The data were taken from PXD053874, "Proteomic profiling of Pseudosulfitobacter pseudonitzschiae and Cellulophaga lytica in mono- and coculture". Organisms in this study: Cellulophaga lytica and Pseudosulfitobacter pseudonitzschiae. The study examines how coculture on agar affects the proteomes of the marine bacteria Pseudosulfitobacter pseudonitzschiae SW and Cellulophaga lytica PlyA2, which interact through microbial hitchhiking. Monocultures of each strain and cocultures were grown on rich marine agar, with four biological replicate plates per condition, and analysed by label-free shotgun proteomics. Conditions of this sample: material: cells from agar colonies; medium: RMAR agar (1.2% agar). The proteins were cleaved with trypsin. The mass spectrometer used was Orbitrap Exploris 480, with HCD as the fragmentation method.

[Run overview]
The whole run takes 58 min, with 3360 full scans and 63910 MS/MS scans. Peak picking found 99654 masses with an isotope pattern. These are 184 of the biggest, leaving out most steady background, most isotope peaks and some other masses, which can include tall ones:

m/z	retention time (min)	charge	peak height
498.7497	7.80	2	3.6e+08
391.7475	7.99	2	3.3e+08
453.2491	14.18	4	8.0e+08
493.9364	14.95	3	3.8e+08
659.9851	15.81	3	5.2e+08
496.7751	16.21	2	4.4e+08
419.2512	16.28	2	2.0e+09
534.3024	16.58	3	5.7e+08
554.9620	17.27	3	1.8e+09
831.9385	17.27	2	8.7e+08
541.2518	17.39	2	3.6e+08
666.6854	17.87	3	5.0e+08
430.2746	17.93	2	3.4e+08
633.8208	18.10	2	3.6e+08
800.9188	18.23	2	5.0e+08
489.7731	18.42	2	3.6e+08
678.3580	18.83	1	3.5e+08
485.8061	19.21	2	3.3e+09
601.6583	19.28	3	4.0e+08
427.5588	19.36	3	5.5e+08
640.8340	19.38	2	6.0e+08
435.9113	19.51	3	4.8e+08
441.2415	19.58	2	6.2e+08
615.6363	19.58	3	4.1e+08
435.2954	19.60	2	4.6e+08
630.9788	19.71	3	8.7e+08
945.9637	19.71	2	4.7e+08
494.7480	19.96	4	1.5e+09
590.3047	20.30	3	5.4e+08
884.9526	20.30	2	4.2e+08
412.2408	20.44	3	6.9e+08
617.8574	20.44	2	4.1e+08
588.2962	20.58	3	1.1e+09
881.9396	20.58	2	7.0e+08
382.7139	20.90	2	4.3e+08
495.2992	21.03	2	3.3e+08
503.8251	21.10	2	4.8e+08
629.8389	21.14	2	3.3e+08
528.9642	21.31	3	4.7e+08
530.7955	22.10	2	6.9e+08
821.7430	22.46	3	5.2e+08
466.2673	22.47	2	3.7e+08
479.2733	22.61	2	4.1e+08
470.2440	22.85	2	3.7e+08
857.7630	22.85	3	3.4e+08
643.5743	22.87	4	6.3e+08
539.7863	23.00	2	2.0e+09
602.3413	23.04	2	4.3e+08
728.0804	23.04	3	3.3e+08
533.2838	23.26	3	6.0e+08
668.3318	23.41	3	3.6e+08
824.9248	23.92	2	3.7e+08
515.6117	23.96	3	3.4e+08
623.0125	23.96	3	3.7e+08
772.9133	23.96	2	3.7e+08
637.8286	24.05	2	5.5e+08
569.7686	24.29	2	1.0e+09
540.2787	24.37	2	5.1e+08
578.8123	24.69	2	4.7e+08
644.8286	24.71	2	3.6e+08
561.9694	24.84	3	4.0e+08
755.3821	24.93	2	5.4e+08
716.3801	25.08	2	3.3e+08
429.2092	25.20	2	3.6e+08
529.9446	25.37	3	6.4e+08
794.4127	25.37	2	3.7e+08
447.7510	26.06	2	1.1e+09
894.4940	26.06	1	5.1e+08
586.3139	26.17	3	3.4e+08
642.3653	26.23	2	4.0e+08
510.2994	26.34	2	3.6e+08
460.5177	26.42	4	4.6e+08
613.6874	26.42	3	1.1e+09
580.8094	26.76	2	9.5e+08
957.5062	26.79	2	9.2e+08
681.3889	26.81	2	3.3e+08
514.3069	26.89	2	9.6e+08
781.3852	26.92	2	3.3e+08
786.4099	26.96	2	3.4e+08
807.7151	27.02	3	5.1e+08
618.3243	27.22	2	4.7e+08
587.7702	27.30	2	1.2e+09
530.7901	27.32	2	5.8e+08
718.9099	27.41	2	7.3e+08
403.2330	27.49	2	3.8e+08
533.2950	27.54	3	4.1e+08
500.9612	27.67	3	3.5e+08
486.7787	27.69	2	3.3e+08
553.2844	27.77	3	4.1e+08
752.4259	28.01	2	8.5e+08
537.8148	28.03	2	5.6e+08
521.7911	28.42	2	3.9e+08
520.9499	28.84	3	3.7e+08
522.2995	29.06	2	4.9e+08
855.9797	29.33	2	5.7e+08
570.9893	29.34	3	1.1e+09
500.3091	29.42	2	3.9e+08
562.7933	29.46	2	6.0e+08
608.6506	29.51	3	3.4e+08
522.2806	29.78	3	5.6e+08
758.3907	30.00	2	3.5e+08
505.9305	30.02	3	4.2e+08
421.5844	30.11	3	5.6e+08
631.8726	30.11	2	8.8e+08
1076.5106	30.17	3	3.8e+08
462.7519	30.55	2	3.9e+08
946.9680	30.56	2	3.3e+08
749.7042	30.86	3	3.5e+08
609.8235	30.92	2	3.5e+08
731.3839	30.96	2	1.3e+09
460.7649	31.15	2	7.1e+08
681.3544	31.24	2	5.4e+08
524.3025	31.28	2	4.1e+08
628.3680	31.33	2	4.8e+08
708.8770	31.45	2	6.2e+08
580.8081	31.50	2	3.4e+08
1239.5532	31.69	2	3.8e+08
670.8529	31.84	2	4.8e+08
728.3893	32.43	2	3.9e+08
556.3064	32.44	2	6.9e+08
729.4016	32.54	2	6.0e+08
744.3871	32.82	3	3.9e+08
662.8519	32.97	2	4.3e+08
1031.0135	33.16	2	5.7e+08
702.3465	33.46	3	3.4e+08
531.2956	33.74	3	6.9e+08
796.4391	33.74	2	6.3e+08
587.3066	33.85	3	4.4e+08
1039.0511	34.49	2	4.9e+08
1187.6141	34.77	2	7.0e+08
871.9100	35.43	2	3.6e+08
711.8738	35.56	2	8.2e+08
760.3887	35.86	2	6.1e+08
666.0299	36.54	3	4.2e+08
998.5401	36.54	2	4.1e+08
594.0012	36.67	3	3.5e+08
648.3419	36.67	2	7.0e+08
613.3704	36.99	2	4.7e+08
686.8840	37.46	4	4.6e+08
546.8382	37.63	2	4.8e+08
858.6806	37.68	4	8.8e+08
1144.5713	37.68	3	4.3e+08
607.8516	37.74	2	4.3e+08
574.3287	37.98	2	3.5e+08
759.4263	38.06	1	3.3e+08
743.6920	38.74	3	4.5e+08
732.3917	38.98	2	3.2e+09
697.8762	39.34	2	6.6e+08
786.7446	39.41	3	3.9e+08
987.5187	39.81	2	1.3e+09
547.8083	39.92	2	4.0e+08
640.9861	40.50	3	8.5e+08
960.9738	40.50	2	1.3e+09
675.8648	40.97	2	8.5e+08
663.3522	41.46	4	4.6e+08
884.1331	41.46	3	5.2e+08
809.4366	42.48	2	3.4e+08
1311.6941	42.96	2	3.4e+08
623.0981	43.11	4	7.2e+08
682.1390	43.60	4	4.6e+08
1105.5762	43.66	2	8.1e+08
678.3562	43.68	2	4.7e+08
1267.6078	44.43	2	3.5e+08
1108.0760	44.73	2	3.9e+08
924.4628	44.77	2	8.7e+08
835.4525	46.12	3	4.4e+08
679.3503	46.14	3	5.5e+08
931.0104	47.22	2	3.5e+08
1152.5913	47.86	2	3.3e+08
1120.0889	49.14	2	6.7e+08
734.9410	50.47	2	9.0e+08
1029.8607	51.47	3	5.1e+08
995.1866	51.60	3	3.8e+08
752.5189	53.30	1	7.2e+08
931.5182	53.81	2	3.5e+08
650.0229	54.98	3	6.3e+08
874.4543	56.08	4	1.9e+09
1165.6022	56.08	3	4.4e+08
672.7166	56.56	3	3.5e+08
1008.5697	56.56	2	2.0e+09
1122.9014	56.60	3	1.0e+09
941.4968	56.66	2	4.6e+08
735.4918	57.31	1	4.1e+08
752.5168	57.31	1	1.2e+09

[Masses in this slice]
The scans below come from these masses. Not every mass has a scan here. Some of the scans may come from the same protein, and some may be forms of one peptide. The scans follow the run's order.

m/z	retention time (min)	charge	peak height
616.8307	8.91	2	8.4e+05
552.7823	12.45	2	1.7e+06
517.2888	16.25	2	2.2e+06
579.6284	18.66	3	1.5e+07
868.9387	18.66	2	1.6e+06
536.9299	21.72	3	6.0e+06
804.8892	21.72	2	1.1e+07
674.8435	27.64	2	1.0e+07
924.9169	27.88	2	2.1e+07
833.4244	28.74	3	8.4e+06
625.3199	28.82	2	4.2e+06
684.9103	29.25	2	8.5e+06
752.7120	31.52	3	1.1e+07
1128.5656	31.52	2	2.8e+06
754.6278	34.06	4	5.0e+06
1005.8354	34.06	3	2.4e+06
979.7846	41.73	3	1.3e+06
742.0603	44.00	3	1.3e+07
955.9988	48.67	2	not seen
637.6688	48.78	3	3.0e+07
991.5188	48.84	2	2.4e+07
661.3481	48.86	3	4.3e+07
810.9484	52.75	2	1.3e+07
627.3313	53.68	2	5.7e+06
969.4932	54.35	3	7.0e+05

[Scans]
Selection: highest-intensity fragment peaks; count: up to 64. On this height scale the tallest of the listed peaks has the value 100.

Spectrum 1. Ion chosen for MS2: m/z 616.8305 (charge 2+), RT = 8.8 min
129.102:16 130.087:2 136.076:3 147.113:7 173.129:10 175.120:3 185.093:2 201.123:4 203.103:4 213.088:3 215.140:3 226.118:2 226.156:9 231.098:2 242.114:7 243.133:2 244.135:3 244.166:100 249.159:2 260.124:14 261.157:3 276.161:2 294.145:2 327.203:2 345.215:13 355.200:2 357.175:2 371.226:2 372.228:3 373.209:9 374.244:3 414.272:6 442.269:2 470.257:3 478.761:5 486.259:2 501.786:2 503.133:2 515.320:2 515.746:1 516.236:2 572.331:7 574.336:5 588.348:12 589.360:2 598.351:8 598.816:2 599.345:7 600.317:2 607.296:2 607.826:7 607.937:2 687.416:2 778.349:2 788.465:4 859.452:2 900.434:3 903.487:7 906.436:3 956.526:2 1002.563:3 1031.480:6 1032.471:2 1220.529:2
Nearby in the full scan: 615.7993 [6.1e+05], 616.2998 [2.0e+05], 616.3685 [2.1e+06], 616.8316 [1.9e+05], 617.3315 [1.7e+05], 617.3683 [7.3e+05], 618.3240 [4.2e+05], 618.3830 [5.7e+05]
Annotated peaks: {"y1": 147.113, "y5": 574.336, "y6": 687.416, "y7": 788.465, "y8": 903.487, "y9": 1002.563, "y9++": 501.786, "b2": 231.098, "y1-H2O": 129.102, "y1-NH3": 130.087, "b2-H2O": 213.088, "a2": 203.103, "p-H2O++": 607.826}
Proposed sequence: ETVDTLGNQKK
Confidence: fairly confident
Protein: Beta-lactamase domain protein (Celly_2208, F0RFQ4)

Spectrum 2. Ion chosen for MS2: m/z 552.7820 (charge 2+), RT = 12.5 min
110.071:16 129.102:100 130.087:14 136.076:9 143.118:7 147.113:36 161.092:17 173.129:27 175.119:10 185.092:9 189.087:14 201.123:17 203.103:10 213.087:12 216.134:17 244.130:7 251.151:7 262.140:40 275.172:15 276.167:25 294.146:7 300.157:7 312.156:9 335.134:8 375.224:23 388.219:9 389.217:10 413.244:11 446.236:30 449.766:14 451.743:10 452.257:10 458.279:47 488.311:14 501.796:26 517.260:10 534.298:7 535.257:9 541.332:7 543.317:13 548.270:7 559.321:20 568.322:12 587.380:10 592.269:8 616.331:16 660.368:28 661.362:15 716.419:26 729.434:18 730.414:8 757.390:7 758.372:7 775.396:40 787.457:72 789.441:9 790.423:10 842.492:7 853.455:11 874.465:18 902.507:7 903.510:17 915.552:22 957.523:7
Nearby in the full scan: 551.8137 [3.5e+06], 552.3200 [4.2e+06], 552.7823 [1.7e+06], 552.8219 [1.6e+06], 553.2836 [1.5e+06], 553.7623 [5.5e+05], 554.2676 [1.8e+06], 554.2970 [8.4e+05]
Relative to scan 1, this peptide measures about 128.10 Da lighter. Shared peaks include that scan's y1. Moved by the same mass: that scan's y5 to 446.236 (y4 here), y6 to 559.321 (y5 here), y7 to 660.368 (y6 here), y8 to 775.396 (y7 here), y9 to 874.465 (y8 here).
Annotated peaks: {"y1": 147.113, "y2": 275.172, "y3": 389.217, "y4": 446.236, "y5": 559.321, "y6": 660.368, "y7": 775.396, "y8": 874.465, "y1-H2O": 129.102, "y1-NH3": 130.087, "y7-H2O": 757.390, "y7-NH3": 758.372, "b2-H2O": 213.087, "b3-H2O": 312.156, "a2": 203.103}
Proposed sequence: ETVDTLGNQK
Confidence: confident
Protein: Beta-lactamase domain protein (Celly_2208, F0RFQ4)
Probably mixed in: TSKAEVIIDK (2+), giving b2 189.087, y2 262.140, y3 375.224, b4 388.219, y4 488.311, b5 517.260, y5 587.380, b6 616.331, y6 716.419, y7 787.457, y8 915.552, b9 957.523

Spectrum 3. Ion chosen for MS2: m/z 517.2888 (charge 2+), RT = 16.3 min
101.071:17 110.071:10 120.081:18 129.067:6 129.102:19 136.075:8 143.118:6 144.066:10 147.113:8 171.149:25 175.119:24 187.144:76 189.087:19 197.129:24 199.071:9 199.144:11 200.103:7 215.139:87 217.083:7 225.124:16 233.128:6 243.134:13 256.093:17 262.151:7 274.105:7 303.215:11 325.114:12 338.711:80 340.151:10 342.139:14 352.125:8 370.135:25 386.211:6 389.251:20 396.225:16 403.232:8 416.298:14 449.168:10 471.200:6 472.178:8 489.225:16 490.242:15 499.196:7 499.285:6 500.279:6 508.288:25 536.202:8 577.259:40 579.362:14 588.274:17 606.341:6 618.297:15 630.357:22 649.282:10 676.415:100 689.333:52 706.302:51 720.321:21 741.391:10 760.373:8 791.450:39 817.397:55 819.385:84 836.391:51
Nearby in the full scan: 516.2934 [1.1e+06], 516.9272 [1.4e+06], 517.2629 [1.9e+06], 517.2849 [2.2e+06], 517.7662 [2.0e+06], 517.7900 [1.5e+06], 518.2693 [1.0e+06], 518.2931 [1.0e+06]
Annotated peaks: {"y1": 175.119, "y2": 303.215, "y3": 416.298, "y4": 579.362, "y5": 676.415, "y5++": 338.711, "y6": 791.450, "y6++": 396.225, "b2": 243.134, "b2-H2O": 225.124, "b3-H2O": 340.151, "a2": 215.139, "p-H2O++": 508.288, "Imm-Y": 136.075}
Proposed sequence: EIDPYIKR
Confidence: confident
Protein: Beta-lactamase domain protein (Celly_2208, F0RFQ4)

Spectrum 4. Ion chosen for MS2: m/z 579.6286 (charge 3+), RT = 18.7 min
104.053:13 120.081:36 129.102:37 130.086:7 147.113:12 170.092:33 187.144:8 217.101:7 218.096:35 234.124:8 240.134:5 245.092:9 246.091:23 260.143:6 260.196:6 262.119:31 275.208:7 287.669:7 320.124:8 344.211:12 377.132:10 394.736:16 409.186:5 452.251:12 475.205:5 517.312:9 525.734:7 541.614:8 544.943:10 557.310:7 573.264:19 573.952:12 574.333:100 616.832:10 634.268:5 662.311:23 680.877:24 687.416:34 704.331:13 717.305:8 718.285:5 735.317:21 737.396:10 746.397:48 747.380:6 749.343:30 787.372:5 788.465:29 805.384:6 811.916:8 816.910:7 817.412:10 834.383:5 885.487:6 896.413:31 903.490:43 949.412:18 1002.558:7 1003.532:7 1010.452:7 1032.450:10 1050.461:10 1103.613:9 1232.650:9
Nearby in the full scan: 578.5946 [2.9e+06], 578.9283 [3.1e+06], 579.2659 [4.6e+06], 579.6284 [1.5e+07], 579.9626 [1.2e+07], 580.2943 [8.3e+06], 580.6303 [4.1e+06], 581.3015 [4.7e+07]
Against scan 1, the neutral mass is about 504.22 Da heavier. Shared peaks include scan 1's y1, y5, y6, y7, y8 and y9. Moved by the same mass: scan 1's b2 to 735.317 (b6 here).
Annotated peaks: {"y1": 147.113, "y2": 275.208, "y4": 517.312, "y5": 574.333, "y5++": 287.669, "y6": 687.416, "y6++": 344.211, "y7": 788.465, "y7++": 394.736, "y8": 903.490, "y8++": 452.251, "y9": 1002.558, "y10": 1103.613, "y11": 1232.650, "y11++": 616.832, "y12++": 680.877, "y13++": 746.397, "y14++": 811.916, "y14+++": 541.614, "b2": 246.091, "b3": 377.132, "b5": 634.268, "b6": 735.317, "b7": 834.383, "b8": 949.412, "b8++": 475.205, "b9": 1050.461, "b9++": 525.734, "y1-H2O": 129.102, "y1-NH3": 130.086, "y5-NH3": 557.310, "y8-H2O": 885.487, "y13-H2O++": 737.396, "b6-H2O": 717.305, "b6-NH3": 718.285, "b7-NH3++": 409.186, "b9-H2O": 1032.450, "b14-NH3++": 787.372, "a2": 218.096, "p-NH3+++": 573.952, "int MK": 260.143, "Imm-M": 104.053}
Proposed sequence: NMMKETVDTLGNQKK
Confidence: confident
Protein: Beta-lactamase domain protein (Celly_2208, F0RFQ4)
Probably mixed in: FNFSGSEQNK (2+), giving b2 262.119, y6 662.311, y7 749.343, y8 896.413, y9 1010.452

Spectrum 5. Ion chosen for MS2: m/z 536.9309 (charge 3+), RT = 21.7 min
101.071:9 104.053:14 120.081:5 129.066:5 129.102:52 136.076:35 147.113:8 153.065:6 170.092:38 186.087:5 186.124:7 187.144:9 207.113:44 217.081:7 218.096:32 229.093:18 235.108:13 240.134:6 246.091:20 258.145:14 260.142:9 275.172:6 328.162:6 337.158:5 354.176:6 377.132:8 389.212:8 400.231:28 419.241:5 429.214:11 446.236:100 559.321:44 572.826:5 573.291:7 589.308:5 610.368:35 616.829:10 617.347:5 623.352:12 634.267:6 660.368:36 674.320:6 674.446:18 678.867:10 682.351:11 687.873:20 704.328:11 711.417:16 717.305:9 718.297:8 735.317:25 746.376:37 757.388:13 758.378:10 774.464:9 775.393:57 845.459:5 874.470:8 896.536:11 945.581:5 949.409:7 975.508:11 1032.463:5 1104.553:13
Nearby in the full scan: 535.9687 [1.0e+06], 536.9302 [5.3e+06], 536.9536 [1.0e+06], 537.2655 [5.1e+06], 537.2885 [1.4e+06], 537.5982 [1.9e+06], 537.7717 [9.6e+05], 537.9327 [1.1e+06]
Against scan 4, the neutral mass is about 128.09 Da lighter. Recurring here: that scan's b2, b3, b5, b6, b8 and y1. Shifted by that mass: that scan's y4 to 389.212 (y3 here), y5 to 446.236 (y4 here), y6 to 559.321 (y5 here), y7 to 660.368 (y6 here), y8 to 775.393 (y7 here).
Annotated peaks: {"y1": 147.113, "y2": 275.172, "y3": 389.212, "y4": 446.236, "y5": 559.321, "y6": 660.368, "y7": 775.393, "y8": 874.470, "y9": 975.508, "y10": 1104.553, "y11++": 616.829, "y12++": 682.351, "b2": 246.091, "b3": 377.132, "b5": 634.267, "b6": 735.317, "b8": 949.409, "y1-H2O": 129.102, "y2-NH3": 258.145, "y4-NH3": 429.214, "y7-H2O": 757.388, "b6-H2O": 717.305, "b6-NH3": 718.297, "a2": 218.096, "int DT": 217.081, "int MK": 260.142, "Imm-Q": 101.071, "Imm-M": 104.053}
Proposed sequence: NMMKETVDTLGNQK
Confidence: confident
Protein: Beta-lactamase domain protein (Celly_2208, F0RFQ4)

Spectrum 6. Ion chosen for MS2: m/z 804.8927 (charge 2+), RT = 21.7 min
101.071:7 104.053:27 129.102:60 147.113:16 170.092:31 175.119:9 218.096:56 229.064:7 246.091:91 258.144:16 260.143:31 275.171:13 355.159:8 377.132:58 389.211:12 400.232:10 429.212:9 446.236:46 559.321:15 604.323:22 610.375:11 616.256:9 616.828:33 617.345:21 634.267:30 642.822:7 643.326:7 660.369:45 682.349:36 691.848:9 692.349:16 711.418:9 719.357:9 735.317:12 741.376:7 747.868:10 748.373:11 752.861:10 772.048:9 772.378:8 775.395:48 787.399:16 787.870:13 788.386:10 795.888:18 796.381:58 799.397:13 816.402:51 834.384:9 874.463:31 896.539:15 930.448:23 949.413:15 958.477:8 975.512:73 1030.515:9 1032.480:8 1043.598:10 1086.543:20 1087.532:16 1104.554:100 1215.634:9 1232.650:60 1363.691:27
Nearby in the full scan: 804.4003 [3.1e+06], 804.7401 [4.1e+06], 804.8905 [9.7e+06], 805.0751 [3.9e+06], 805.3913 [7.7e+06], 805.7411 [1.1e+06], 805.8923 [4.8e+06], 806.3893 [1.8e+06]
The same neutral mass as scan 5, in a different charge state and at about the same time. The peaks in common include that scan's y5, y6, y7, y8, y9, y10, y11++ and y12++.
Annotated peaks: {"y1": 147.113, "y2": 275.171, "y3": 389.211, "y4": 446.236, "y5": 559.321, "y6": 660.369, "y7": 775.395, "y8": 874.463, "y9": 975.512, "y10": 1104.554, "y11": 1232.650, "y11++": 616.828, "y12": 1363.691, "y12++": 682.349, "y13++": 747.868, "b2": 246.091, "b3": 377.132, "b5": 634.267, "b6": 735.317, "b7": 834.384, "b8": 949.413, "y1-H2O": 129.102, "y2-NH3": 258.144, "y4-NH3": 429.212, "y9-NH3": 958.477, "y10-H2O": 1086.543, "y10-NH3": 1087.532, "y11-NH3": 1215.634, "b2-NH3": 229.064, "b5-H2O": 616.256, "a2": 218.096, "p-H2O++": 795.888, "p-NH3++": 796.381, "int MK": 260.143, "Imm-Q": 101.071, "Imm-M": 104.053, "y13++ 13C": 748.373}
Proposed sequence: NMMKETVDTLGNQK
Confidence: confident
Protein: Beta-lactamase domain protein (Celly_2208, F0RFQ4)

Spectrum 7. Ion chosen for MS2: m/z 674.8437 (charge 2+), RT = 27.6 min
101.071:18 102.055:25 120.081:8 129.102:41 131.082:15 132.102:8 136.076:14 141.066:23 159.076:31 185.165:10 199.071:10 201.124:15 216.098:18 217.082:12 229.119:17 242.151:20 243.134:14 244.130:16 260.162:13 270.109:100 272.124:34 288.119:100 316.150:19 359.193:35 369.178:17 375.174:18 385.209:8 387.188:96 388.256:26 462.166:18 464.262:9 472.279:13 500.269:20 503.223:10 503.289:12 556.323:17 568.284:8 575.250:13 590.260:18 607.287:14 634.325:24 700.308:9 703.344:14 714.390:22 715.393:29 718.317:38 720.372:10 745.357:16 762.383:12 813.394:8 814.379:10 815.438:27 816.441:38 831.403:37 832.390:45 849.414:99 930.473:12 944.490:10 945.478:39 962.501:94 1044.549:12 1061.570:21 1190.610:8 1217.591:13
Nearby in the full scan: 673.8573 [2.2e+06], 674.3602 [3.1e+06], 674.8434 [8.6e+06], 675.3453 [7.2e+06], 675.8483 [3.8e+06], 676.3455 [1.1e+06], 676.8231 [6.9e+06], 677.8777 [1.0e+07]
Annotated peaks: {"y1": 132.102, "y2": 260.162, "y3": 388.256, "y5": 634.325, "y6": 762.383, "y7": 849.414, "y8": 962.501, "y9": 1061.570, "y10": 1190.610, "b2": 159.076, "b3": 288.119, "b4": 387.188, "b5": 500.269, "b11": 1217.591, "y2-H2O": 242.151, "y2-NH3": 243.134, "y6-NH3": 745.357, "y7-H2O": 831.403, "y7-NH3": 832.390, "y8-H2O": 944.490, "y8-NH3": 945.478, "y9-NH3": 1044.549, "b2-H2O": 141.066, "b3-H2O": 270.109, "b4-H2O": 369.178, "a2": 131.082, "a4": 359.193, "a5": 472.279, "int SE-H2O": 199.071, "int IS": 201.124, "int SQ": 216.098, "int SE": 217.082, "int EV": 229.119, "int DK": 244.130, "int SEV": 316.150, "int SQMD": 462.166, "Imm-Q": 101.071, "Imm-E": 102.055}
Proposed sequence: ASEVISQMDKQL
Confidence: confident
Protein: Aerotolerance-related exported protein (Celly_1145, F0RFM5)
Probably mixed in: GDVIFTGTPAGVGR (2+), giving b3 272.124, b4 385.209, y6 556.323, y8 714.390, y9 815.438

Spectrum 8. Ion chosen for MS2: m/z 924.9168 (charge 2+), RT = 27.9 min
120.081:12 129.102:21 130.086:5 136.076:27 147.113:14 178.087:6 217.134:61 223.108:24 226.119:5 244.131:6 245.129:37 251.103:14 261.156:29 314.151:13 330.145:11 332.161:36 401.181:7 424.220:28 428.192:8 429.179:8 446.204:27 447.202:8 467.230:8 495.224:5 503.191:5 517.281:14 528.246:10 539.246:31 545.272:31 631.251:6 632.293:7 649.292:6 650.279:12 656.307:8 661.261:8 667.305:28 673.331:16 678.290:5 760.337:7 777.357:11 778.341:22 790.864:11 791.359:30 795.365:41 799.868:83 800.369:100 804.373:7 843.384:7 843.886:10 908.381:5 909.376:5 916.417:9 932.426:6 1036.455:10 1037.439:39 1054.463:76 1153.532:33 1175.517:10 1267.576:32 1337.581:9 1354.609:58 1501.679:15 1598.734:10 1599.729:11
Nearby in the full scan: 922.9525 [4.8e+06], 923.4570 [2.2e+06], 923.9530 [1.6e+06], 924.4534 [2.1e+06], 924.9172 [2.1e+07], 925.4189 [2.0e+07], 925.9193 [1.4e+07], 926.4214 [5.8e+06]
Annotated peaks: {"y1": 147.113, "y2": 261.156, "y3": 424.220, "y4": 539.246, "y5": 667.305, "y9": 1153.532, "y10": 1267.576, "y11": 1354.609, "y12": 1501.679, "y13": 1598.734, "y13++": 799.868, "y14++": 843.384, "b2": 251.103, "b4": 495.224, "b7": 795.365, "b9": 1054.463, "y1-H2O": 129.102, "y1-NH3": 130.086, "y2-NH3": 244.131, "y5-H2O": 649.292, "y5-NH3": 650.279, "y7-NH3": 909.376, "y11-NH3": 1337.581, "y13-H2O++": 790.864, "y13-NH3++": 791.359, "b3-H2O": 330.145, "b6-H2O": 678.290, "b7-H2O": 777.357, "b7-NH3": 778.341, "b9-H2O": 1036.455, "b9-NH3": 1037.439, "a2": 223.108, "a4": 467.230, "int PF-CO": 217.134, "int PF": 245.129, "int SPF-H2O": 314.151, "int SPF": 332.161, "int PFSN": 446.204, "int MQQD": 503.191, "int PFSNV": 545.272, "int PFSNVQ": 673.331, "Imm-F": 120.081, "Imm-Y": 136.076, "y13++ 13C": 800.369, "y14++ 13C": 843.886, "y13 13C": 1599.729}
Proposed sequence: YSPFSNVQMQQDYNK
Confidence: confident
Protein: Aerotolerance-related exported protein (Celly_1145, F0RFM5)

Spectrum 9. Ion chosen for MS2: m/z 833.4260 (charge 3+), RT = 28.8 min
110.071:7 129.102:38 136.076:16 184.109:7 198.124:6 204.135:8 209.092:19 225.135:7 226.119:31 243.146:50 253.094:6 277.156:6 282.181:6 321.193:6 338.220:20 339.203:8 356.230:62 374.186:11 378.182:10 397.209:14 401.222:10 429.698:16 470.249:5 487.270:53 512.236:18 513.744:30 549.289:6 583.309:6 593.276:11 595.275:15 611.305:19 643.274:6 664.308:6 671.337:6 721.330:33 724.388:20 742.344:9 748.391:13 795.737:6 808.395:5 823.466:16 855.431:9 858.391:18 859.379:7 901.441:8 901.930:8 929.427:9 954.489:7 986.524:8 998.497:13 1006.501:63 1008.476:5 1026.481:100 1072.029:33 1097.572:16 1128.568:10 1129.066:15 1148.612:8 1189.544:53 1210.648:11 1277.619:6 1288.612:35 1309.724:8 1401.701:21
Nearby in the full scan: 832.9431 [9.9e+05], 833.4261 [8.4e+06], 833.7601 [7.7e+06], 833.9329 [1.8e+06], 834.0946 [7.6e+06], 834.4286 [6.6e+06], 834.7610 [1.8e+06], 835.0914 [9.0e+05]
Annotated peaks: {"y2": 204.135, "y3": 378.182, "y6": 593.276, "y7": 664.308, "y8": 721.330, "y9": 858.391, "y9++": 429.698, "y10": 929.427, "y11": 1026.481, "y11++": 513.744, "y12": 1189.544, "y12++": 595.275, "y13": 1288.612, "y14": 1401.701, "y16++": 808.395, "y18++": 901.441, "y20++": 1006.501, "y21++": 1072.029, "y22++": 1128.568, "b2": 243.146, "b3": 356.230, "b4": 487.270, "b9": 998.497, "b10": 1097.572, "b10++": 549.289, "b11": 1210.648, "b12": 1309.724, "y1-H2O": 129.102, "y11-H2O": 1008.476, "b2-H2O": 225.135, "b2-NH3": 226.119, "b3-H2O": 338.220, "b3-NH3": 339.203, "b4-NH3": 470.249, "int PLA": 282.181, "int PLAD": 397.209, "int PLADD": 512.236, "int PLADDV": 611.305, "Imm-H": 110.071, "Imm-Y": 136.076, "y22++ 13C": 1129.066}
Proposed sequence: NKIMPLADDVIVYPAHGAGSAC[+71.0371]GK
Confidence: fairly confident
Protein: Beta-lactamase domain protein (Celly_2208, F0RFQ4)

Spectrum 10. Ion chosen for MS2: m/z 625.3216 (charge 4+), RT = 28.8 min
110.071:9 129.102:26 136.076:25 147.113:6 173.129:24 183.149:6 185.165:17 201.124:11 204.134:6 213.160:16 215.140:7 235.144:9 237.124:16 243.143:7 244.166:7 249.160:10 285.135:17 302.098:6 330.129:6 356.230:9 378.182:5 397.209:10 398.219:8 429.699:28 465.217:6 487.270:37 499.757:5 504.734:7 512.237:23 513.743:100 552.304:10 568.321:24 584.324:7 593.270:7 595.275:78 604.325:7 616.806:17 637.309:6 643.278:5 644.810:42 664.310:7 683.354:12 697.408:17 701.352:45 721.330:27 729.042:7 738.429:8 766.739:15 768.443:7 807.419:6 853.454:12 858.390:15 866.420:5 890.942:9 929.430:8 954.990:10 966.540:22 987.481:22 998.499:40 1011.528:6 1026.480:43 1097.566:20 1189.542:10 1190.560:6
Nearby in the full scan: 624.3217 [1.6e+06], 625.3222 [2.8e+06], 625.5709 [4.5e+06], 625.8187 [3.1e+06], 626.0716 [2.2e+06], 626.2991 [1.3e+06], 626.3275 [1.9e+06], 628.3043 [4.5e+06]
The same neutral mass as scan 9, at another charge and at about the same time. Shared peaks include scan 9's y8, y9, y9++, y10, y11, y11++, y12 and y12++.
Annotated peaks: {"y1": 147.113, "y2": 204.134, "y3": 378.182, "y6": 593.270, "y7": 664.310, "y8": 721.330, "y9": 858.390, "y9++": 429.699, "y10": 929.430, "y10++": 465.217, "y11": 1026.480, "y11++": 513.743, "y12": 1189.542, "y12++": 595.275, "y13++": 644.810, "y14++": 701.352, "b2": 243.143, "b3": 356.230, "b4": 487.270, "b5": 584.324, "b6": 697.408, "b7": 768.443, "b9": 998.499, "b9++": 499.757, "b10": 1097.566, "y1-H2O": 129.102, "y11-H2O++": 504.734, "int VI-CO": 185.165, "int VI": 213.160, "int ADD": 302.098, "int DDV": 330.129, "int PLAD": 397.209, "int PLADD": 512.237, "Imm-H": 110.071, "Imm-Y": 136.076}
Proposed sequence: NKIMPLADDVIVYPAHGAGSAC[+71.0371]GK
Confidence: fairly confident
Protein: Beta-lactamase domain protein (Celly_2208, F0RFQ4)

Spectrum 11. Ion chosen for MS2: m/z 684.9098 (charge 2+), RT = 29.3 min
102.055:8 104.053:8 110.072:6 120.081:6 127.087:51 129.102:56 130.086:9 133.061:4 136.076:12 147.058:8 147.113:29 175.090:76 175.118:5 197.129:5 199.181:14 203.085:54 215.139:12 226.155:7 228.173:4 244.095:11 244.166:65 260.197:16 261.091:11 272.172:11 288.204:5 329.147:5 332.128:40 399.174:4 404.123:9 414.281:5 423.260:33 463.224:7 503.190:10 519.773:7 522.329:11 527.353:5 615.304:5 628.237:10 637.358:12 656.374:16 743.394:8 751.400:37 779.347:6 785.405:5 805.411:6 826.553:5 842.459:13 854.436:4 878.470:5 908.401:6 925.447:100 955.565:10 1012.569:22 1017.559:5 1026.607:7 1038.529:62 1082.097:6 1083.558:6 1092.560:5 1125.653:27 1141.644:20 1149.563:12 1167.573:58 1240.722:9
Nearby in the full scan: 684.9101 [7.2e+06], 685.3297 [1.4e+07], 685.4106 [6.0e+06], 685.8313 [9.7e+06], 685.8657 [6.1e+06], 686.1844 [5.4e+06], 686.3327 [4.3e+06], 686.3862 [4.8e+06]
Annotated peaks: {"y1": 147.113, "y2": 244.166, "y5": 527.353, "b2": 261.091, "b7": 842.459, "b9": 1012.569, "b10": 1125.653, "y1-H2O": 129.102, "y1-NH3": 130.086, "y2-H2O": 226.155, "Imm-M": 104.053}
Proposed sequence: (+42.01)-MSLRVVNLGLPK
Confidence: leaning
Protein: Sulfotransferase family protein (SUH3_02775, A0A073J5M2, Pseudosulfitobacter pseudonitzschiae), if the peptide is right

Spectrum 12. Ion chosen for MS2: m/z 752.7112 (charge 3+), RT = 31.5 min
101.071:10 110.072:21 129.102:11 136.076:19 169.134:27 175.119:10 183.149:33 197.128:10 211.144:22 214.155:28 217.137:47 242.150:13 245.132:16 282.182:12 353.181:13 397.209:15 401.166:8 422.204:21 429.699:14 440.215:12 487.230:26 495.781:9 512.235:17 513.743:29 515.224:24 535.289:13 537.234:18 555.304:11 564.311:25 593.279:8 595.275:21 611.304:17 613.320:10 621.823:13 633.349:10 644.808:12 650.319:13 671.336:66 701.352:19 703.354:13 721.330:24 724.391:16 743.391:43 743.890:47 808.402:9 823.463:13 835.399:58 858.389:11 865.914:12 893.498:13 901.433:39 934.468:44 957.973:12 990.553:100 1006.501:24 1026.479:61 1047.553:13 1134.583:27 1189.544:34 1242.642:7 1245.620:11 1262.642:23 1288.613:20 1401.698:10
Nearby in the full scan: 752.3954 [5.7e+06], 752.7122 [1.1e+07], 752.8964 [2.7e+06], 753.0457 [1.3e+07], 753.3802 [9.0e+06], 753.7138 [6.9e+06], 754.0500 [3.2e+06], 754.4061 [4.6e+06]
Relative to scan 9, this peptide measures about 242.14 Da lighter. The peaks in common include that scan's y11++, y12, y12++, y13, y14, y16++, y18++ and y20++. Moved by the same mass: that scan's b4 to 245.132 (b2 here).
Annotated peaks: {"y8": 721.330, "y9": 858.389, "y9++": 429.699, "y11": 1026.479, "y11++": 513.743, "y12": 1189.544, "y12++": 595.275, "y13": 1288.613, "y13++": 644.808, "y14": 1401.698, "y14++": 701.352, "y16++": 808.402, "y17++": 865.914, "y18++": 901.433, "y19++": 957.973, "y20++": 1006.501, "y20+++": 671.336, "b2": 245.132, "y1-H2O": 129.102, "a2": 217.137, "int PLA": 282.182, "int PLAD": 397.209, "int ADDV": 401.166, "int PLADD": 512.235, "int PLADDV": 611.304, "Imm-H": 110.072, "Imm-Y": 136.076}
Proposed sequence: IMPLADDVIVYPAHGAGSAC[+71.0371]GK
Confidence: fairly confident
Protein: Beta-lactamase domain protein (Celly_2208, F0RFQ4)

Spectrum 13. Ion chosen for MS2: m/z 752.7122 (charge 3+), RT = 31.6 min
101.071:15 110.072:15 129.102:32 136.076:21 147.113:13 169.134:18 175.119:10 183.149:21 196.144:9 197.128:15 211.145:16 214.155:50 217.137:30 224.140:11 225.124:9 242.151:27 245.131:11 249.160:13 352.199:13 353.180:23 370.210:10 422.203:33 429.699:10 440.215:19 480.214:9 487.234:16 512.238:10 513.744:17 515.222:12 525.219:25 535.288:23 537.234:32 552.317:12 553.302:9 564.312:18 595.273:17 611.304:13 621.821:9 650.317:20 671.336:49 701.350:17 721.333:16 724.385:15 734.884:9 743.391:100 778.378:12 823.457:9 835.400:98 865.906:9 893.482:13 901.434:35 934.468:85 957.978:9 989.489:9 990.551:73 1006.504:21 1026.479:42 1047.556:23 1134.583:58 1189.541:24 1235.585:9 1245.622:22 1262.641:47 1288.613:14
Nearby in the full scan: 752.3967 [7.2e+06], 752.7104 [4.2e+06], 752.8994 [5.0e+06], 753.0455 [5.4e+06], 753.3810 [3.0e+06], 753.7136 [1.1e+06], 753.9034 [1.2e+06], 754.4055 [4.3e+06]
The same precursor as scan 12 and at about the same time. Recurring here: scan 12's y12++, y13, y14++, y17++, y18++, y19++, y20++ and y20+++.
Annotated peaks: {"y1": 147.113, "y8": 721.333, "y9++": 429.699, "y11": 1026.479, "y11++": 513.744, "y12": 1189.541, "y12++": 595.273, "y13": 1288.613, "y14++": 701.350, "y17++": 865.906, "y18++": 901.434, "y19++": 957.978, "y20++": 1006.504, "y20+++": 671.336, "b2": 245.131, "y1-H2O": 129.102, "a2": 217.137, "int PLADD": 512.238, "int PLADDV": 611.304, "Imm-H": 110.072, "Imm-Y": 136.076}
Proposed sequence: IMPLADDVIVYPAHGAGSAC[+71.0371]GK
Confidence: fairly confident
Protein: Beta-lactamase domain protein (Celly_2208, F0RFQ4)

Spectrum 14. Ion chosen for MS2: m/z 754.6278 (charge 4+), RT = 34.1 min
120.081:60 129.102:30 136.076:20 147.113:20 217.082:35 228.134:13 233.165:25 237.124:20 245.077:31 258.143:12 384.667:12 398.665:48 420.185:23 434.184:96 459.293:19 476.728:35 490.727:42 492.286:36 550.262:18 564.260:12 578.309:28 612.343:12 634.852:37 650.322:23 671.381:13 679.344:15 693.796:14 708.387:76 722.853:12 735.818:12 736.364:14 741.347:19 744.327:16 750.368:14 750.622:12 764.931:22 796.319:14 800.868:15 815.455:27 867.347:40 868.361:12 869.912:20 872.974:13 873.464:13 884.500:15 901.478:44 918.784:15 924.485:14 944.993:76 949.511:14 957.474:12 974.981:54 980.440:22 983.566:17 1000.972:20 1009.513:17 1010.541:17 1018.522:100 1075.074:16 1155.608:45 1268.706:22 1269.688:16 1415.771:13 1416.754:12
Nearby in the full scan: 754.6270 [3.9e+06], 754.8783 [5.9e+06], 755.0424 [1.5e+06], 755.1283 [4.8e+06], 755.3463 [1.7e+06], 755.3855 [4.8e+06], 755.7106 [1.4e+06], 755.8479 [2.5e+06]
Annotated peaks: {"y1": 147.113, "y4": 459.293, "y6": 671.381, "y8": 884.500, "y9": 983.566, "y9++": 492.286, "y11": 1155.608, "y11++": 578.309, "y12": 1268.706, "y12++": 634.852, "y13": 1415.771, "y13++": 708.387, "y14++": 764.931, "y15++": 815.455, "y16++": 872.974, "y17++": 901.478, "y18++": 944.993, "y19++": 1018.522, "y19+++": 679.344, "y20++": 1075.074, "y26+++": 924.485, "b2": 245.077, "b7": 796.319, "b7++": 398.665, "b8": 867.347, "b8++": 434.184, "b9": 980.440, "b9++": 490.727, "b10++": 564.260, "b13++": 693.796, "b14++": 744.327, "b15++": 800.868, "y1-H2O": 129.102, "y2-NH3": 258.143, "y19-H2O++": 1009.513, "b14-NH3++": 735.818, "a2": 217.082, "p-NH3++++": 750.368, "Imm-F": 120.081, "p-NH3++++ 13C": 750.622}
Proposed sequence: DENGKDHAIFSGDTLFLGDVGRPDLAQK
Confidence: confident
Protein: Beta-lactamase domain protein (Celly_2208, F0RFQ4)

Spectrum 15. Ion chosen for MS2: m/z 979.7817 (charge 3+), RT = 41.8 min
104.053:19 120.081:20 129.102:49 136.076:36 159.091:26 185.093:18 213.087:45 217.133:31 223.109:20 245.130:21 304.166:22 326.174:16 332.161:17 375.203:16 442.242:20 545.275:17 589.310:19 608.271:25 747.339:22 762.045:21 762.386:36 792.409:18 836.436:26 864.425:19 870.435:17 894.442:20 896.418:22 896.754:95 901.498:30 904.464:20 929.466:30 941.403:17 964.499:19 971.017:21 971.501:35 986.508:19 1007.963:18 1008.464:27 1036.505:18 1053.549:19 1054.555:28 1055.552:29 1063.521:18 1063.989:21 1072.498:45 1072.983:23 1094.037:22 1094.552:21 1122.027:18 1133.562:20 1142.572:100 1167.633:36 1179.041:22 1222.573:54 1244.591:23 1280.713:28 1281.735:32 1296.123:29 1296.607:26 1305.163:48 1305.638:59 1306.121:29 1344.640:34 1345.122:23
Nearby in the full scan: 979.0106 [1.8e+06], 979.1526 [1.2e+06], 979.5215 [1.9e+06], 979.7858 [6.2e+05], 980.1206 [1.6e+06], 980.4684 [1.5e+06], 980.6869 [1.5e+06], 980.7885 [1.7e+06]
Annotated peaks: {"y5": 608.271, "y9": 1036.505, "y17++": 1007.963, "y23+++": 896.418, "y1-H2O": 129.102, "y10-H2O++": 545.275, "a2": 223.109, "Imm-M": 104.053, "Imm-F": 120.081, "Imm-Y": 136.076, "y17++ 13C": 1008.464}
Proposed sequence: YSPFSNVQMQQDYNKASEVISQMDK
Confidence: tentative
Protein: Aerotolerance-related exported protein (Celly_1145, F0RFM5), if the peptide is right

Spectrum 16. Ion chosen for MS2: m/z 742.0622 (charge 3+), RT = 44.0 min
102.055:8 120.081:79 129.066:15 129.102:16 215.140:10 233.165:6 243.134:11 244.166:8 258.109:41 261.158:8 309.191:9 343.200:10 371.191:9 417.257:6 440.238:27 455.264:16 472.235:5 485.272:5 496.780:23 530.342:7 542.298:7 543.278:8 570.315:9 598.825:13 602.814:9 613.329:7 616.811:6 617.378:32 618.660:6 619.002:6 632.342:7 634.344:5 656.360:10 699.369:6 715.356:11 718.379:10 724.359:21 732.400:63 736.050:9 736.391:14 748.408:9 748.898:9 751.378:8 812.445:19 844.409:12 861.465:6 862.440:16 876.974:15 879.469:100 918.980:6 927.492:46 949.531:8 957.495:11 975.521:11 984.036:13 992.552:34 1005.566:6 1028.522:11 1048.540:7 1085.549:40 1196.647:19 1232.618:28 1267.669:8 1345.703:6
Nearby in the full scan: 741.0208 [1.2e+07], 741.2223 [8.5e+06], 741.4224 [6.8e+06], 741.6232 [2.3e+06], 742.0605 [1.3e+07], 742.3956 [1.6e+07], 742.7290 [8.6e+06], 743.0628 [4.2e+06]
Annotated peaks: {"y2": 261.158, "y3": 417.257, "y4": 530.342, "y5": 617.378, "y5++": 309.191, "y6": 732.400, "y7": 879.469, "y7++": 440.238, "y8": 992.552, "y8++": 496.780, "y9++": 570.315, "y10": 1196.647, "y10++": 598.825, "y11": 1267.669, "y11++": 634.344, "y14++": 812.445, "y15++": 876.974, "y16++": 927.492, "y17++": 984.036, "y17+++": 656.360, "y18+++": 699.369, "y19+++": 718.379, "b2": 129.066, "b3": 258.109, "b4": 371.191, "b5": 472.235, "b8": 844.409, "b9": 957.495, "b10": 1028.522, "b11": 1085.549, "b11++": 543.278, "b12": 1232.618, "b12++": 616.811, "b13": 1345.703, "y1-H2O": 129.102, "y7-H2O": 861.465, "y7-NH3": 862.440, "y8-NH3": 975.521, "y16-NH3++": 918.980, "a4": 343.200, "p-H2O+++": 736.050, "p-NH3+++": 736.391, "int IT": 215.140, "int EI": 243.134, "Imm-E": 102.055, "Imm-F": 120.081}
Proposed sequence: AGEITEKDLAGFLFDSLRNK
Confidence: confident
Protein: Beta-lactamase domain protein (Celly_2208, F0RFQ4)

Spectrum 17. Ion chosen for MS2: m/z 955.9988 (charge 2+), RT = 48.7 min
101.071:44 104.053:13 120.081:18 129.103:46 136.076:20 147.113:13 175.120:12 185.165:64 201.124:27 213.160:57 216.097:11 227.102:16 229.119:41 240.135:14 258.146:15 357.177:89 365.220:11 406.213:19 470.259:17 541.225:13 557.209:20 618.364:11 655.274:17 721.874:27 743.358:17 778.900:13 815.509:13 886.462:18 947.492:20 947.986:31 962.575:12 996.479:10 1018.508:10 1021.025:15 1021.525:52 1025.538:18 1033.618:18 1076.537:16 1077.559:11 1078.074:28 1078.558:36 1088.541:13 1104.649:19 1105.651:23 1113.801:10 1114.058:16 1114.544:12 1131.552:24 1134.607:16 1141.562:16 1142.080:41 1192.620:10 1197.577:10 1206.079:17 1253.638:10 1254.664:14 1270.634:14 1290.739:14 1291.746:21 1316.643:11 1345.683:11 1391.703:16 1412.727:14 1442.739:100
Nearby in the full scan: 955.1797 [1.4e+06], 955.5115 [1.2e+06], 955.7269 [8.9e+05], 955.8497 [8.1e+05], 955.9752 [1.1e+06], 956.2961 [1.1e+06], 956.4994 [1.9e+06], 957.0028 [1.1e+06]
Annotated peaks: none
Proposed sequence: unknown

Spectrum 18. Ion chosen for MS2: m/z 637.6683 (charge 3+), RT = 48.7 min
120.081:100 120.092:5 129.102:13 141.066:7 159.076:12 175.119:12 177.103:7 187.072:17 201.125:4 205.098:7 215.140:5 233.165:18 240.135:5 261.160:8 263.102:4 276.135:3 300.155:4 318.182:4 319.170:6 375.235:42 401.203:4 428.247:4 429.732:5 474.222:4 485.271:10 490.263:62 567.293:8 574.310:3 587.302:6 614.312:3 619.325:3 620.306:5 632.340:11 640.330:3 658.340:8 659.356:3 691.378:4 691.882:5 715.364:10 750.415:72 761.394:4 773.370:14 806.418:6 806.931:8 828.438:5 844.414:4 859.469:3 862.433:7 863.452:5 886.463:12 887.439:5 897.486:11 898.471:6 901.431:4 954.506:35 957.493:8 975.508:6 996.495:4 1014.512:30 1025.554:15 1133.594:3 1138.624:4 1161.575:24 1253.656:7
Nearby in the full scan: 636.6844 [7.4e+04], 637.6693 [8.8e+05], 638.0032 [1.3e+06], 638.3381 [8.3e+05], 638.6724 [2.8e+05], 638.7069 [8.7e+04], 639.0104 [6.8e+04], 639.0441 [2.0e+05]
Annotated peaks: {"y1": 175.119, "y3": 375.235, "y4": 490.263, "y5++": 319.170, "y6": 750.415, "y7": 897.486, "y8": 954.506, "y9": 1025.554, "y10": 1138.624, "y11": 1253.656, "y12++": 691.378, "y14++": 806.418, "b2": 187.072, "b3": 300.155, "b4": 401.203, "b6": 658.340, "b7": 773.370, "b8": 886.463, "b9": 957.493, "b10": 1014.512, "b11": 1161.575, "y5-H2O": 619.325, "y5-NH3": 620.306, "b6-H2O": 640.330, "b10-H2O": 996.495, "a2": 159.076, "int GF-CO": 177.103, "int SL": 201.125, "int GF": 205.098, "int IT": 215.140, "int FL-CO": 233.165, "int FL": 261.160, "int FD": 263.102, "int AGF": 276.135, "int GFL": 318.182, "int TEKD": 474.222, "Imm-F": 120.081, "y12++ 13C": 691.882}
Proposed sequence: GEITEKDLAGFLFDSLR
Confidence: confident
Protein: Beta-lactamase domain protein (Celly_2208, F0RFQ4)

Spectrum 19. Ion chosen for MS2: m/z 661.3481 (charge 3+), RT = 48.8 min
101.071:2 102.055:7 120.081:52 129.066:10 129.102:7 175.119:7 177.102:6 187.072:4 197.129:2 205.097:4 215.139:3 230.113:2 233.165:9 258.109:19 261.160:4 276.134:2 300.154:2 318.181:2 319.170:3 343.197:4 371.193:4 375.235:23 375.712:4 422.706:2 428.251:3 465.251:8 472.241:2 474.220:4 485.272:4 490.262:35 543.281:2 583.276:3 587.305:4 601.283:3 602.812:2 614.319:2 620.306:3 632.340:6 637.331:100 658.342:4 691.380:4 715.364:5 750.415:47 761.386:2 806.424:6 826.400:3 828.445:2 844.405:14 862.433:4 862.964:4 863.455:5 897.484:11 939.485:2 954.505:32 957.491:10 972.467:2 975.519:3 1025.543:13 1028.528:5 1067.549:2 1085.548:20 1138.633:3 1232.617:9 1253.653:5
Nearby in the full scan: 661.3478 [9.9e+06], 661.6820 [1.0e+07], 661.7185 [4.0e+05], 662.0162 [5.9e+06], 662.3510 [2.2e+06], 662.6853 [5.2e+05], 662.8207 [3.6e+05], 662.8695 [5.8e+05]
Relative to scan 18, the neutral mass is about 71.04 Da heavier. The peaks in common include that scan's y6, y7, y8, y9, y10, y11, y12++ and y14++. Shifted by that mass: that scan's b2 to 258.109 (b3 here), b3 to 371.193 (b4 here), b4 to 472.241 (b5 here), b7 to 844.405 (b8 here), b8 to 957.491 (b9 here).
Annotated peaks: {"y1": 175.119, "y3": 375.235, "y4": 490.262, "y5": 637.331, "y5++": 319.170, "y6": 750.415, "y6++": 375.712, "y7": 897.484, "y8": 954.505, "y9": 1025.543, "y10": 1138.633, "y11": 1253.653, "y12++": 691.380, "y14++": 806.424, "y15++": 862.964, "b2": 129.066, "b3": 258.109, "b4": 371.193, "b5": 472.241, "b6": 601.283, "b8": 844.405, "b8++": 422.706, "b9": 957.491, "b10": 1028.528, "b11": 1085.548, "b11++": 543.281, "b12": 1232.617, "y5-NH3": 620.306, "b6-H2O": 583.276, "b8-H2O": 826.400, "b9-H2O": 939.485, "a2": 101.071, "a3": 230.113, "a4": 343.197, "int GF-CO": 177.102, "int GE": 187.072, "int IT-H2O": 197.129, "int GF": 205.097, "int IT": 215.139, "int FL-CO": 233.165, "int FL": 261.160, "int AGF": 276.134, "int GEI": 300.154, "int GFL": 318.181, "int KDLA": 428.251, "int GFLF": 465.251, "int TEKD": 474.220, "Imm-E": 102.055, "Imm-F": 120.081}
Proposed sequence: AGEITEKDLAGFLFDSLR
Confidence: confident
Protein: Beta-lactamase domain protein (Celly_2208, F0RFQ4)

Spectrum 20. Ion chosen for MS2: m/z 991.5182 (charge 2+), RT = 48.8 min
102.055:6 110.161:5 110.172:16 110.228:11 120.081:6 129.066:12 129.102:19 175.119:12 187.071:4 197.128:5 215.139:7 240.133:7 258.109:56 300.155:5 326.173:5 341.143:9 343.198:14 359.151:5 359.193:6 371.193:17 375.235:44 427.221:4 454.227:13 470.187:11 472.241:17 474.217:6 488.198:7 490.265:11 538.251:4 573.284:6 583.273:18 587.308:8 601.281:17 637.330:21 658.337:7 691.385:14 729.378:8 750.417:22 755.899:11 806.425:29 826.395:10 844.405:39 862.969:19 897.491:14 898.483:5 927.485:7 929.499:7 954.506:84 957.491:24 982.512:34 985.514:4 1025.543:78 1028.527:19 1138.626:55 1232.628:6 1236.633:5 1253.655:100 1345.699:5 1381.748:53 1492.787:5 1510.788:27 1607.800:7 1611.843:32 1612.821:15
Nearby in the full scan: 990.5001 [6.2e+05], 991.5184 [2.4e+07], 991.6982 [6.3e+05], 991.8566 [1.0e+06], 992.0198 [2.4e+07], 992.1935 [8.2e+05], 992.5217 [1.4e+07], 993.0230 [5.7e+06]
The same neutral mass as scan 19, at another charge and at about the same time. Recurring here: scan 19's y7, y8, y9, y10, y11, y12++, y14++ and y15++.
Annotated peaks: {"y1": 175.119, "y3": 375.235, "y4": 490.265, "y5": 637.330, "y6": 750.417, "y7": 897.491, "y8": 954.506, "y9": 1025.543, "y10": 1138.626, "y11": 1253.655, "y12": 1381.748, "y12++": 691.385, "y13": 1510.788, "y13++": 755.899, "y14": 1611.843, "y14++": 806.425, "y15++": 862.969, "y16++": 927.485, "b2": 129.066, "b3": 258.109, "b4": 371.193, "b5": 472.241, "b6": 601.281, "b7": 729.378, "b8": 844.405, "b9": 957.491, "b10": 1028.527, "b12": 1232.628, "b13": 1345.699, "b15": 1607.800, "y11-NH3": 1236.633, "b5-H2O": 454.227, "b6-H2O": 583.273, "b8-H2O": 826.395, "a4": 343.198, "a6": 573.284, "a9": 929.499, "p-H2O++": 982.512, "int GE": 187.071, "int IT-H2O": 197.128, "int IT": 215.139, "int GEI": 300.155, "int TEK": 359.193, "int TEKD": 474.217, "Imm-E": 102.055, "Imm-F": 120.081}
Proposed sequence: AGEITEKDLAGFLFDSLR
Confidence: confident
Protein: Beta-lactamase domain protein (Celly_2208, F0RFQ4)

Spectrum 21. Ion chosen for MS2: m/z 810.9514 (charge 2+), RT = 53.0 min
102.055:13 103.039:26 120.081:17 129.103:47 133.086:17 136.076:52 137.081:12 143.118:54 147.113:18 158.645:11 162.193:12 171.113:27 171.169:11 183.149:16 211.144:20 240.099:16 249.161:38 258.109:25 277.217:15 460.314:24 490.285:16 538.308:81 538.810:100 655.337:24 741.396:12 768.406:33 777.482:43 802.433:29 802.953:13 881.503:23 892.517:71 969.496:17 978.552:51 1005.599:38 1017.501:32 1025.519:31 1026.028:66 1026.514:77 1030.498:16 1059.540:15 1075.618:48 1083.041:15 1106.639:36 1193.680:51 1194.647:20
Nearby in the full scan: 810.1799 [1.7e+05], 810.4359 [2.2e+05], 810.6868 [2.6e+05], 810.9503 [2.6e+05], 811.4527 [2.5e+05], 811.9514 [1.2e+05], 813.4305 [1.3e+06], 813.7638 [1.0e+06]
Annotated peaks: {"y1": 147.113, "y4": 460.314, "y7": 777.482, "y8": 892.517, "y9": 1005.599, "y10": 1106.639, "y11": 1193.680, "b2": 171.113, "y1-H2O": 129.103, "a2": 143.118, "p-NH3++": 802.433, "Imm-E": 102.055, "Imm-F": 120.081}
Proposed sequence: GIEQSTIDGFISLLK
Confidence: confident
Protein: Aerotolerance-related exported protein (Celly_1145, F0RFM5)

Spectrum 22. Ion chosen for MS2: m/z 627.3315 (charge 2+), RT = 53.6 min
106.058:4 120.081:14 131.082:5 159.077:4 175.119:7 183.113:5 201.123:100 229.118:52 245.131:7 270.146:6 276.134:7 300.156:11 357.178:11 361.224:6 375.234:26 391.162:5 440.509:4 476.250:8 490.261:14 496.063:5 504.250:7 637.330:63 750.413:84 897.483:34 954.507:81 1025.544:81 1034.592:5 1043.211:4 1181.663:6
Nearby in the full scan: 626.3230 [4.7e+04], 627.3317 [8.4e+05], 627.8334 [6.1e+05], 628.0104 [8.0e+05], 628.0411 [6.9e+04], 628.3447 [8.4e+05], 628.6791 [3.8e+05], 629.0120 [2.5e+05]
Relative to scan 18, the neutral mass is about 657.33 Da lighter. Shared peaks include that scan's y1, y3, y4, y6, y7, y8 and y9. Shifted by that mass: that scan's b9 to 300.156 (b3 here), b10 to 357.178 (b4 here), b11 to 504.250 (b5 here).
Annotated peaks: {"y1": 175.119, "y3": 375.234, "y4": 490.261, "y5": 637.330, "y6": 750.413, "y7": 897.483, "y8": 954.507, "y9": 1025.544, "b2": 229.118, "b3": 300.156, "b4": 357.178, "b5": 504.250, "a2": 201.123, "a5": 476.250, "int AGF": 276.134, "Imm-F": 120.081}
Proposed sequence: DLAGFLFDSLR
Confidence: confident
Protein: Beta-lactamase domain protein (Celly_2208, F0RFQ4)

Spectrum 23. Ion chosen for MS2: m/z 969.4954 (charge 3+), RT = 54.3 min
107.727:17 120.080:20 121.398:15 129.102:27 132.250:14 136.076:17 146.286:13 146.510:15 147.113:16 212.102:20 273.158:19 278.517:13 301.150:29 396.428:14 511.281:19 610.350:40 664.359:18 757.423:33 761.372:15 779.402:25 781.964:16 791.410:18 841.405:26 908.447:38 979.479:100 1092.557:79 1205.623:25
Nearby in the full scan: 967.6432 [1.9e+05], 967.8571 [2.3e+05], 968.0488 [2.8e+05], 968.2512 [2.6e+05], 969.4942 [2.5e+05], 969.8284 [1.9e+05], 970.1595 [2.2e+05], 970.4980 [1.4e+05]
Annotated peaks: {"y1": 147.113, "y5": 664.359, "y6": 779.402, "y7": 908.447, "y8": 979.479, "y9": 1092.557, "y10": 1205.623, "b4": 301.150, "b6": 511.281, "b7": 610.350, "b8": 757.423, "y1-H2O": 129.102, "y6-H2O": 761.372, "b3-H2O": 212.102, "a4": 273.158, "Imm-F": 120.080}
Proposed sequence: ATGAPIVFGPNANTGFDALIAEDLQEFK
Confidence: fairly confident
Protein: Beta-lactamase domain protein (Celly_2208, F0RFQ4)

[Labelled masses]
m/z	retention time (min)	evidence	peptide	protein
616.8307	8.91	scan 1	ETVDTLGNQKK	Beta-lactamase domain protein (F0RFQ4)
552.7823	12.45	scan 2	ETVDTLGNQK	Beta-lactamase domain protein (F0RFQ4)
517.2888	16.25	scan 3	EIDPYIKR	Beta-lactamase domain protein (F0RFQ4)
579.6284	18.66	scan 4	NMMKETVDTLGNQKK	Beta-lactamase domain protein (F0RFQ4)
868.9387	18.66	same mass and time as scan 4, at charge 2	NMMKETVDTLGNQKK	Beta-lactamase domain protein (F0RFQ4)
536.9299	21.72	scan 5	NMMKETVDTLGNQK	Beta-lactamase domain protein (F0RFQ4)
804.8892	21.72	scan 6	NMMKETVDTLGNQK	Beta-lactamase domain protein (F0RFQ4)
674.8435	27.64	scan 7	ASEVISQMDKQL	Aerotolerance-related exported protein (F0RFM5)
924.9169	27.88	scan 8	YSPFSNVQMQQDYNK	Aerotolerance-related exported protein (F0RFM5)
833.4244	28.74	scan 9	NKIMPLADDVIVYPAHGAGSAC[+71.0371]GK	Beta-lactamase domain protein (F0RFQ4)
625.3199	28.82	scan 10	NKIMPLADDVIVYPAHGAGSAC[+71.0371]GK	Beta-lactamase domain protein (F0RFQ4)
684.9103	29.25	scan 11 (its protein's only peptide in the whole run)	(+42.01)-MSLRVVNLGLPK (uncertain)	Sulfotransferase family protein (A0A073J5M2), if the peptide is right (rests on one peptide)
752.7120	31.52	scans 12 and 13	IMPLADDVIVYPAHGAGSAC[+71.0371]GK	Beta-lactamase domain protein (F0RFQ4)
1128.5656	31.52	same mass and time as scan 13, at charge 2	IMPLADDVIVYPAHGAGSAC[+71.0371]GK	Beta-lactamase domain protein (F0RFQ4)
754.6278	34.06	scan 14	DENGKDHAIFSGDTLFLGDVGRPDLAQK	Beta-lactamase domain protein (F0RFQ4)
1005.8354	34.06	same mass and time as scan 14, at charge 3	DENGKDHAIFSGDTLFLGDVGRPDLAQK	Beta-lactamase domain protein (F0RFQ4)
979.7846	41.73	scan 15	YSPFSNVQMQQDYNKASEVISQMDK (uncertain)	Aerotolerance-related exported protein (F0RFM5), if the peptide is right
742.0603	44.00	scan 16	AGEITEKDLAGFLFDSLRNK	Beta-lactamase domain protein (F0RFQ4)
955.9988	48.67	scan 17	no label	-
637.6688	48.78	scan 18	GEITEKDLAGFLFDSLR	Beta-lactamase domain protein (F0RFQ4)
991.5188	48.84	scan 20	AGEITEKDLAGFLFDSLR	Beta-lactamase domain protein (F0RFQ4)
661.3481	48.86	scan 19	AGEITEKDLAGFLFDSLR	Beta-lactamase domain protein (F0RFQ4)
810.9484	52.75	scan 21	GIEQSTIDGFISLLK	Aerotolerance-related exported protein (F0RFM5)
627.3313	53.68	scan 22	DLAGFLFDSLR	Beta-lactamase domain protein (F0RFQ4)
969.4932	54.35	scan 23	ATGAPIVFGPNANTGFDALIAEDLQEFK	Beta-lactamase domain protein (F0RFQ4)

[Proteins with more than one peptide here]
- Scans 1, 2, 3, 4, 5, 6, 9, 10, 12, 13, 14, 16, 18, 19, 20, 22 and 23: 13 peptides of Beta-lactamase domain protein (Celly_2208, F0RFQ4). These scans cover residues 32-39, 69-96 and 121-205 of its 469 residues.
- Scans 7, 8 and 21: 3 peptides of Aerotolerance-related exported protein (Celly_1145, F0RFM5). These scans cover residues 545-559 and 566-592 of its 592 residues. Scan 15 may belong here too.